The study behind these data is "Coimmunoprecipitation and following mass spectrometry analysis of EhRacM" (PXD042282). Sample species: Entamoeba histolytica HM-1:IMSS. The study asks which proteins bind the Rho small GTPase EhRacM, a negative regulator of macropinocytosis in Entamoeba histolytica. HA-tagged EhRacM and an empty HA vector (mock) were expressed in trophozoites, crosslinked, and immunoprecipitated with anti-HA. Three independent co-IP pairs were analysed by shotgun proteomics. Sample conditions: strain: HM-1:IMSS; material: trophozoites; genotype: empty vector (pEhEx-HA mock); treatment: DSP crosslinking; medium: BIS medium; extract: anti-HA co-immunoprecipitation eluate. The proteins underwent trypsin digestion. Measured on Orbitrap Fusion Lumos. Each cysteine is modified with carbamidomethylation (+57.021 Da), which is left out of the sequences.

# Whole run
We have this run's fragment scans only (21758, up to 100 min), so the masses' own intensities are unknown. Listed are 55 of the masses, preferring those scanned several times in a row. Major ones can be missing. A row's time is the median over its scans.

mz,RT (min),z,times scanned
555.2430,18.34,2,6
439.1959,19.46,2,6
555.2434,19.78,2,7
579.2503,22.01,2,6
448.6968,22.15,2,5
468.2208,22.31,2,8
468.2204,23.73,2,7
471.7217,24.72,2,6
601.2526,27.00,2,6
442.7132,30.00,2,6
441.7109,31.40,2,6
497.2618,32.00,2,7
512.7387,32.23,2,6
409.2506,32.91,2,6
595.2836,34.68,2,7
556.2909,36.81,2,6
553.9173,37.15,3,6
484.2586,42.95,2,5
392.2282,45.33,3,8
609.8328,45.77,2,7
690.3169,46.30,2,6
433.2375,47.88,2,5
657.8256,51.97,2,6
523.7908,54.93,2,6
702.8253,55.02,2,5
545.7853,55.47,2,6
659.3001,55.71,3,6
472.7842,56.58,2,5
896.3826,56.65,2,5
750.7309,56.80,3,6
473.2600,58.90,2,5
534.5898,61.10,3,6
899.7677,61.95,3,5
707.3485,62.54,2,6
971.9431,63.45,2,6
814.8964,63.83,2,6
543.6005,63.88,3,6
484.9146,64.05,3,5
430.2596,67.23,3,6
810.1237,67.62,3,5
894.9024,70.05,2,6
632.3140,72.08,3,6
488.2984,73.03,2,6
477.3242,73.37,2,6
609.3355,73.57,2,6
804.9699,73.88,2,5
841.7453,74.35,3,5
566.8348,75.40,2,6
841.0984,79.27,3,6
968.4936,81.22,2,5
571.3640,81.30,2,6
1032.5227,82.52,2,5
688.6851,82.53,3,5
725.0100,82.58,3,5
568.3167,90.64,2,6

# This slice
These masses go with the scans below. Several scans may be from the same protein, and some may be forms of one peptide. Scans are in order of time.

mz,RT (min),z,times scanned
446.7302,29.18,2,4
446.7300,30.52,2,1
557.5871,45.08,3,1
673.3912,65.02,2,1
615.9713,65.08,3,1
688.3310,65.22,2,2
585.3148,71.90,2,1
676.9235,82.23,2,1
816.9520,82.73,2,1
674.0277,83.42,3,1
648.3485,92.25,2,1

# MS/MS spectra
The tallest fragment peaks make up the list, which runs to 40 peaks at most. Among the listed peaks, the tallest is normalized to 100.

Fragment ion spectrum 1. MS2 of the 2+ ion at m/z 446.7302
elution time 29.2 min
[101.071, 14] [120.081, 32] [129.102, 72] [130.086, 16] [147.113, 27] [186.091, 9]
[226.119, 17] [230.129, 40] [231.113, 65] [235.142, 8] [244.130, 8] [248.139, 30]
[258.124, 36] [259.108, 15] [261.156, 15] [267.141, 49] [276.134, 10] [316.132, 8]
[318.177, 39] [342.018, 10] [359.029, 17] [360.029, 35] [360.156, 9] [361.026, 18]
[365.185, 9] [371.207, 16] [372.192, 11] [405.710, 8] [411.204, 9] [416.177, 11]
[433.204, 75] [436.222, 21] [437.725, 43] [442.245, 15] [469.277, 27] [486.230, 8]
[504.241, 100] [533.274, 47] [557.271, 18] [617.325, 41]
Rank 1: QFIDQNK (confidence 99%)
Source protein: Uncharacterized protein (EHI_050410, C4LTR4)
What each peak is:
m/z 101.071: a1+
m/z 120.081: immonium F
m/z 129.102: y1-H2O+
m/z 130.086: y1-NH3+
m/z 147.113: y1+
m/z 244.130: y2-NH3+
m/z 248.139: a2+
m/z 258.124: b2-H2O+
m/z 259.108: b2-NH3+
m/z 261.156: y2+
m/z 276.134: b2+
m/z 371.207: b3-H2O+
m/z 372.192: b3-NH3+
m/z 437.725: parent-H2O++
m/z 486.230: b4-H2O+
m/z 504.241: b4+
m/z 617.325: y5+

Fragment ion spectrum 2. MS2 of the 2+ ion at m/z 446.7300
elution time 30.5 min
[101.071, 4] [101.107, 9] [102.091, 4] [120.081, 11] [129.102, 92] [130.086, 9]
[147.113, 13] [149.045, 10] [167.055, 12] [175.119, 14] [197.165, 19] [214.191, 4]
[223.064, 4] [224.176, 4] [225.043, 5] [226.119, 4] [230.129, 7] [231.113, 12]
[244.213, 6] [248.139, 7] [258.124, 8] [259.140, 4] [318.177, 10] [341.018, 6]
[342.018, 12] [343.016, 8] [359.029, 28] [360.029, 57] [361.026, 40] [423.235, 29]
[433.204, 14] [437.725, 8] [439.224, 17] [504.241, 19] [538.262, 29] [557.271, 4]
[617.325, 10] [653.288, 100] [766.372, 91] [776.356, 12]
Same precursor as scan 1. Shared peaks include scan 1's b4+, y1+ and y5+.
Rank 1: QFIDQNK (confidence 90%)
Source protein: Uncharacterized protein (EHI_050410, C4LTR4)
What each peak is:
m/z 101.071: a1+
m/z 101.107: immonium K
m/z 120.081: immonium F
m/z 129.102: y1-H2O+
m/z 130.086: y1-NH3+
m/z 147.113: y1+
m/z 248.139: a2+
m/z 258.124: b2-H2O+
m/z 437.725: parent-H2O++
m/z 504.241: b4+
m/z 617.325: y5+

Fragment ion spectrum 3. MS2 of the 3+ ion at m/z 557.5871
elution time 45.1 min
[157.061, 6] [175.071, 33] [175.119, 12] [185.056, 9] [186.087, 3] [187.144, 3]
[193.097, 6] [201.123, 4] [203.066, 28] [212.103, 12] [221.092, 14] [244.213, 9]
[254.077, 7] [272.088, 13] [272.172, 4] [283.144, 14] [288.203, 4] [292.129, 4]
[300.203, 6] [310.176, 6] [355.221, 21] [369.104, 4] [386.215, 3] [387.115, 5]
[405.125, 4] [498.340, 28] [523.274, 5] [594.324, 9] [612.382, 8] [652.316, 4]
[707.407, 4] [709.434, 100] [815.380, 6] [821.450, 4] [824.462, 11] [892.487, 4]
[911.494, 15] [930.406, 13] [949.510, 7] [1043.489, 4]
Rank 1: FYESTIDYEHNPR (confidence 90%)
Source protein: Dedicator of cytokinesis protein (EHI_017610, C4M3G6)
What each peak is:
m/z 175.119: y1+
m/z 272.172: y2+
m/z 283.144: a2+
m/z 386.215: y3+
m/z 523.274: y4+
m/z 652.316: y5+
m/z 815.380: y6+
m/z 930.406: y7+
m/z 1043.489: y8+
Looks chimeric with: YGANIGQVYK (2+), giving b2+ 221.092, b3+ 292.129, y2+ 310.176, y5+ 594.324, y6+ 707.407, y7+ 821.450, y8+ 892.487, y9+ 949.510

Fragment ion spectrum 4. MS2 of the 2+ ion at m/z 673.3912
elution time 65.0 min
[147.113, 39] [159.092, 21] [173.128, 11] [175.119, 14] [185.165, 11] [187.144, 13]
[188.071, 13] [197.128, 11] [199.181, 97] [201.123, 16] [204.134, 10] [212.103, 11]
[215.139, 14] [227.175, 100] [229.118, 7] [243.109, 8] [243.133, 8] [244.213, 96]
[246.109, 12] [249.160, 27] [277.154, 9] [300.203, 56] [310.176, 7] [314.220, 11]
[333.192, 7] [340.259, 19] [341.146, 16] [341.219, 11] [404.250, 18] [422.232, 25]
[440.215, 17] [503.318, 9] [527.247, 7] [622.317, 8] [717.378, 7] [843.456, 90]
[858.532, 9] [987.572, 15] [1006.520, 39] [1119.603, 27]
Rank 1: LIIYPNEVSIGK (confidence 99%)
Source protein: Dedicator of cytokinesis protein (EHI_017610, C4M3G6)
What each peak is:
m/z 147.113: y1+
m/z 173.128: SI-CO internal
m/z 199.181: a2+
m/z 201.123: SI internal
m/z 204.134: y2+
m/z 212.103: PN internal
m/z 227.175: b2+
m/z 229.118: EV internal
m/z 249.160: IY-CO internal
m/z 277.154: IY internal
m/z 340.259: b3+
m/z 341.146: PNE internal
m/z 404.250: y4+
m/z 422.232: y8++
m/z 440.215: PNEV internal
m/z 503.318: b4+
m/z 527.247: PNEVS internal
m/z 843.456: b7+
m/z 1006.520: y9+
m/z 1119.603: y10+

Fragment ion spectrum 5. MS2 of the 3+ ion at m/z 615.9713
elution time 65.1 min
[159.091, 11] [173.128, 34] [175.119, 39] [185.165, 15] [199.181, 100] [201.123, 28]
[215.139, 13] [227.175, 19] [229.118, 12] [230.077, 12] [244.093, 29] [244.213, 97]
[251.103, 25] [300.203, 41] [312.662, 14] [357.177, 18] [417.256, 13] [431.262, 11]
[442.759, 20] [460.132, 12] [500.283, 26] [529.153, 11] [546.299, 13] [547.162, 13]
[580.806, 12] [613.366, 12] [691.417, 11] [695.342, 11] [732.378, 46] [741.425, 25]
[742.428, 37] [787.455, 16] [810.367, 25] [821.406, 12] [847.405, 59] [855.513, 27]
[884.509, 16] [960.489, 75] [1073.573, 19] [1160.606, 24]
Rank 1: LIDDNDSILDWENKR (confidence 99%)
Source protein: Dedicator of cytokinesis protein (EHI_017610, C4M3G6)
What each peak is:
m/z 159.091: immonium W
m/z 173.128: SI-CO internal
m/z 175.119: y1+
m/z 199.181: a2+
m/z 201.123: SI internal
m/z 227.175: b2+
m/z 229.118: ID internal
m/z 230.077: DN internal
m/z 244.093: EN internal
m/z 417.256: y3+
m/z 460.132: DDND internal
m/z 546.299: y4+
m/z 580.806: y9++
m/z 695.342: y11++
m/z 732.378: y5+
m/z 810.367: y13++
m/z 847.405: y6+
m/z 960.489: y7+
m/z 1073.573: y8+
m/z 1160.606: y9+

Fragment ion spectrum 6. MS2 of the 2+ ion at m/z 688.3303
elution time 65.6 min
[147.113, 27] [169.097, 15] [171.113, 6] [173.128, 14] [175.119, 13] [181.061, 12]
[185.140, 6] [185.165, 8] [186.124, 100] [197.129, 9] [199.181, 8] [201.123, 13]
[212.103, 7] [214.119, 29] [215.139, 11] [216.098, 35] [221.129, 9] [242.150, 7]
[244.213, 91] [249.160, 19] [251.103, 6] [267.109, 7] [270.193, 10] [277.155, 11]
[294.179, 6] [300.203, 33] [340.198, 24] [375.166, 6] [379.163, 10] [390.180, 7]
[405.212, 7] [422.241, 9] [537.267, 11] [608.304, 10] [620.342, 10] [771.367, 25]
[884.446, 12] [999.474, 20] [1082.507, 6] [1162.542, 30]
Rank 1: NVYDIYADQFK (confidence 99%)
Source protein: Dedicator of cytokinesis protein (EHI_017610, C4M3G6)
What each peak is:
m/z 147.113: y1+
m/z 186.124: a2+
m/z 214.119: b2+
m/z 277.155: y2-NH3+
m/z 294.179: y2+
m/z 405.212: y3-NH3+
m/z 422.241: y3+
m/z 537.267: y4+
m/z 608.304: y5+
m/z 771.367: y6+
m/z 884.446: y7+
m/z 999.474: y8+
m/z 1162.542: y9+

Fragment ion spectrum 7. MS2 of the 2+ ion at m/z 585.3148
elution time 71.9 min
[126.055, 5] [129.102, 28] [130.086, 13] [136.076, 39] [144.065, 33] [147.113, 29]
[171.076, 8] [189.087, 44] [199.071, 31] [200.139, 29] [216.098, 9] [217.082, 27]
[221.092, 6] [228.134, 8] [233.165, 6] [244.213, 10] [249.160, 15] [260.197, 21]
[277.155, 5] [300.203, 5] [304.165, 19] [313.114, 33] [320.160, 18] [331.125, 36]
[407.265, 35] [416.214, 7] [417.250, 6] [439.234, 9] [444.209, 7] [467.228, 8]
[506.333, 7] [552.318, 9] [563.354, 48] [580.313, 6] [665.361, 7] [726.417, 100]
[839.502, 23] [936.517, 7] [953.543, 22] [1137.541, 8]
Rank 1: DTNIYGVFLK (confidence 99%)
Source protein: Serine-rich 25 kDa antigen protein (SREHP, P21138)
What each peak is:
m/z 129.102: y1-H2O+
m/z 130.086: y1-NH3+
m/z 136.076: immonium Y
m/z 147.113: y1+
m/z 189.087: a2+
m/z 199.071: b2-H2O+
m/z 200.139: NI-CO internal
m/z 216.098: TN internal
m/z 217.082: b2+
m/z 221.092: YG internal
m/z 228.134: NI internal
m/z 249.160: IY-CO internal
m/z 260.197: y2+
m/z 277.155: IY internal
m/z 304.165: GVF internal
m/z 313.114: b3-H2O+
m/z 320.160: YGV internal
m/z 331.125: b3+
m/z 407.265: y3+
m/z 416.214: a4+
m/z 417.250: GVFL internal
m/z 444.209: b4+
m/z 467.228: YGVF internal
m/z 506.333: y4+
m/z 563.354: y5+
m/z 726.417: y6+
m/z 839.502: y7+
m/z 936.517: y8-NH3+
m/z 953.543: y8+

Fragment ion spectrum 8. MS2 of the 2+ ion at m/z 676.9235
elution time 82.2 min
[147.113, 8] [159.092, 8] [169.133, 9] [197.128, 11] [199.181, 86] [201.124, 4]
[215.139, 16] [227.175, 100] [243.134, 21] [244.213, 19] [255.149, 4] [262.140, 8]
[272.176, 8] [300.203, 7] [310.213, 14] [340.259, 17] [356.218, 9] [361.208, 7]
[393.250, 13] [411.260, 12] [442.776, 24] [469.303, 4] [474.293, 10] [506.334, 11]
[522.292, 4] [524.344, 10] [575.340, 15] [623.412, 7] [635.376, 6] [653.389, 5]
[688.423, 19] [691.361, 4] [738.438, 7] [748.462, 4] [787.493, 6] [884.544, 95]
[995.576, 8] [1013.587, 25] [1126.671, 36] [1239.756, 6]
Rank 1: ILLEPVLTIVDK (confidence 99%)
Source protein: Dedicator of cytokinesis protein (EHI_017610, C4M3G6)
What each peak is:
m/z 147.113: y1+
m/z 169.133: PV-CO internal
m/z 197.128: PV internal
m/z 199.181: a2+
m/z 215.139: LT internal
m/z 227.175: b2+
m/z 243.134: LE internal
m/z 262.140: y2+
m/z 310.213: PVL internal
m/z 340.259: b3+
m/z 356.218: LLE internal
m/z 361.208: y3+
m/z 411.260: PVLT internal
m/z 442.776: y8++
m/z 469.303: b4+
m/z 474.293: y4+
m/z 524.344: PVLTI internal
m/z 575.340: y5+
m/z 623.412: PVLTIV internal
m/z 688.423: y6+
m/z 787.493: y7+
m/z 884.544: y8+
m/z 995.576: y9-H2O+
m/z 1013.587: y9+
m/z 1126.671: y10+
m/z 1239.756: y11+

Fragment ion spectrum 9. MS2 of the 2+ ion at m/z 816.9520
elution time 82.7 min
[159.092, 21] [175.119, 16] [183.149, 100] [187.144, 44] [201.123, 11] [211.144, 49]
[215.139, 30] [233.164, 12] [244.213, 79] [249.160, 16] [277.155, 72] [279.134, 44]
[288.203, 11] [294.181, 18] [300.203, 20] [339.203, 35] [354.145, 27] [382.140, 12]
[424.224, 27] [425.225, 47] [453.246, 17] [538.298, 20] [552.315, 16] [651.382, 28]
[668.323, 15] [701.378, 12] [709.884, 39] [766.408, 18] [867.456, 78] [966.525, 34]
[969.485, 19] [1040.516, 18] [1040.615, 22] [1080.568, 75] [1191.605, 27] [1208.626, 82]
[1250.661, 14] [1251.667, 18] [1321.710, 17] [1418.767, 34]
Rank 1: LTPIQNVTDILSYR (confidence 99%)
Source protein: Dedicator of cytokinesis protein (EHI_017610, C4M3G6)
What each peak is:
m/z 175.119: y1+
m/z 183.149: PI-CO internal
m/z 187.144: a2+
m/z 201.123: VT internal
m/z 211.144: PI internal
m/z 215.139: b2+
m/z 294.181: b3-H2O+
m/z 339.203: PIQ internal
m/z 425.225: y7-H2O++
m/z 453.246: PIQN internal
m/z 538.298: y4+
m/z 552.315: PIQNV internal
m/z 651.382: y5+
m/z 701.378: y12-NH3++
m/z 709.884: y12++
m/z 766.408: y6+
m/z 867.456: y7+
m/z 966.525: y8+
m/z 1080.568: y9+
m/z 1191.605: y10-NH3+
m/z 1208.626: y10+
m/z 1321.710: y11+
m/z 1418.767: y12+

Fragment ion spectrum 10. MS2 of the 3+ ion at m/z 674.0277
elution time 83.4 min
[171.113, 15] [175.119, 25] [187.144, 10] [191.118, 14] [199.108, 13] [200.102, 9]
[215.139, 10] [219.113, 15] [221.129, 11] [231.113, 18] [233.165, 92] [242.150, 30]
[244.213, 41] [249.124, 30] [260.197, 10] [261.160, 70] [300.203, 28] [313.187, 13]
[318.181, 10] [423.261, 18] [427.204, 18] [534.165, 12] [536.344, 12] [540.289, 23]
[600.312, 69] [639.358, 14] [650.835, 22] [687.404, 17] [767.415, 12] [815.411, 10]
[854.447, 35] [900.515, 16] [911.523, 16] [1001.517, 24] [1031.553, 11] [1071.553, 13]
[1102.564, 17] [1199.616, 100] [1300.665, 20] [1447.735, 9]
Rank 1: LFLQAFTPTFSQVLHDR (confidence 99%)
Source protein: Dedicator of cytokinesis protein (EHI_017610, C4M3G6)
What each peak is:
m/z 171.113: TP-CO internal
m/z 175.119: y1+
m/z 191.118: AF-CO internal
m/z 199.108: TP internal
m/z 200.102: QA internal
m/z 219.113: AF internal
m/z 221.129: FT-CO internal
m/z 231.113: FT-H2O internal
m/z 233.165: a2+
m/z 242.150: LQ internal
m/z 249.124: FT internal
m/z 261.160: b2+
m/z 313.187: LQA internal
m/z 427.204: y3+
m/z 540.289: y4+
m/z 600.312: y10++
m/z 639.358: y5+
m/z 650.835: y11++
m/z 767.415: y6+
m/z 815.411: y14-NH3++
m/z 854.447: y7+
m/z 1001.517: y8+
m/z 1102.564: y9+
m/z 1199.616: y10+
m/z 1300.665: y11+
m/z 1447.735: y12+

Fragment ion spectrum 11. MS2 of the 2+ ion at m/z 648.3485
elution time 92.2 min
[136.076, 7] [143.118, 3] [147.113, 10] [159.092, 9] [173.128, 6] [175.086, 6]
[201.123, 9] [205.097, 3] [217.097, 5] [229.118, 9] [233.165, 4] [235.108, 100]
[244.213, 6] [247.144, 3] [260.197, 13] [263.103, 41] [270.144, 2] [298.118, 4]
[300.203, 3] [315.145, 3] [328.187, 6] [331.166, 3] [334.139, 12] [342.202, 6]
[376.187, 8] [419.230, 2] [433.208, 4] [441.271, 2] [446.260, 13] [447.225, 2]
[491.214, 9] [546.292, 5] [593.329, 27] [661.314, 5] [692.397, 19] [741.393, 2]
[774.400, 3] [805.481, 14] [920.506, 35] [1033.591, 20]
Rank 1: DFLDLVFGEIK (confidence 99%)
Source protein: Dedicator of cytokinesis protein (EHI_017610, C4M3G6)
What each peak is:
m/z 147.113: y1+
m/z 201.123: LD-CO internal
m/z 205.097: FG internal
m/z 229.118: LD internal
m/z 235.108: a2+
m/z 247.144: VF internal
m/z 260.197: y2+
m/z 263.103: b2+
m/z 328.187: DLV internal
m/z 334.139: FGE internal
m/z 342.202: LDL internal
m/z 376.187: b3+
m/z 433.208: VFGE internal
m/z 441.271: LDLV internal
m/z 446.260: y4+
m/z 447.225: FGEI internal
m/z 491.214: b4+
m/z 593.329: y5+
m/z 692.397: y6+
m/z 805.481: y7+
m/z 920.506: y8+
m/z 1033.591: y9+

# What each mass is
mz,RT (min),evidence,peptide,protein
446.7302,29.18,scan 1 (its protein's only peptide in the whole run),QFIDQNK,Uncharacterized protein (C4LTR4) (rests on one peptide)
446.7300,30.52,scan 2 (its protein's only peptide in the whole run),QFIDQNK,Uncharacterized protein (C4LTR4) (rests on one peptide)
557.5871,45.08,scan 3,FYESTIDYEHNPR,Dedicator of cytokinesis protein (C4M3G6)
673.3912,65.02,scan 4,LIIYPNEVSIGK,Dedicator of cytokinesis protein (C4M3G6)
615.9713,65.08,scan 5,LIDDNDSILDWENKR,Dedicator of cytokinesis protein (C4M3G6)
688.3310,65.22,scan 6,NVYDIYADQFK,Dedicator of cytokinesis protein (C4M3G6)
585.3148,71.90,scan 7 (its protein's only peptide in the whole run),DTNIYGVFLK,SREHP (rests on one peptide)
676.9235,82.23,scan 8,ILLEPVLTIVDK,Dedicator of cytokinesis protein (C4M3G6)
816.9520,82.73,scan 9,LTPIQNVTDILSYR,Dedicator of cytokinesis protein (C4M3G6)
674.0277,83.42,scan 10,LFLQAFTPTFSQVLHDR,Dedicator of cytokinesis protein (C4M3G6)
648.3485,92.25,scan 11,DFLDLVFGEIK,Dedicator of cytokinesis protein (C4M3G6)

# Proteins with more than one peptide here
- Scans 3, 4, 5, 6, 8, 9, 10 and 11: 8 peptides of Dedicator of cytokinesis protein (EHI_017610, C4M3G6). These scans cover residues 11-21, 134-144, 548-559, 782-793, 906-922, 1092-1106, 2135-2147 and 2426-2439 of its 2566 residues.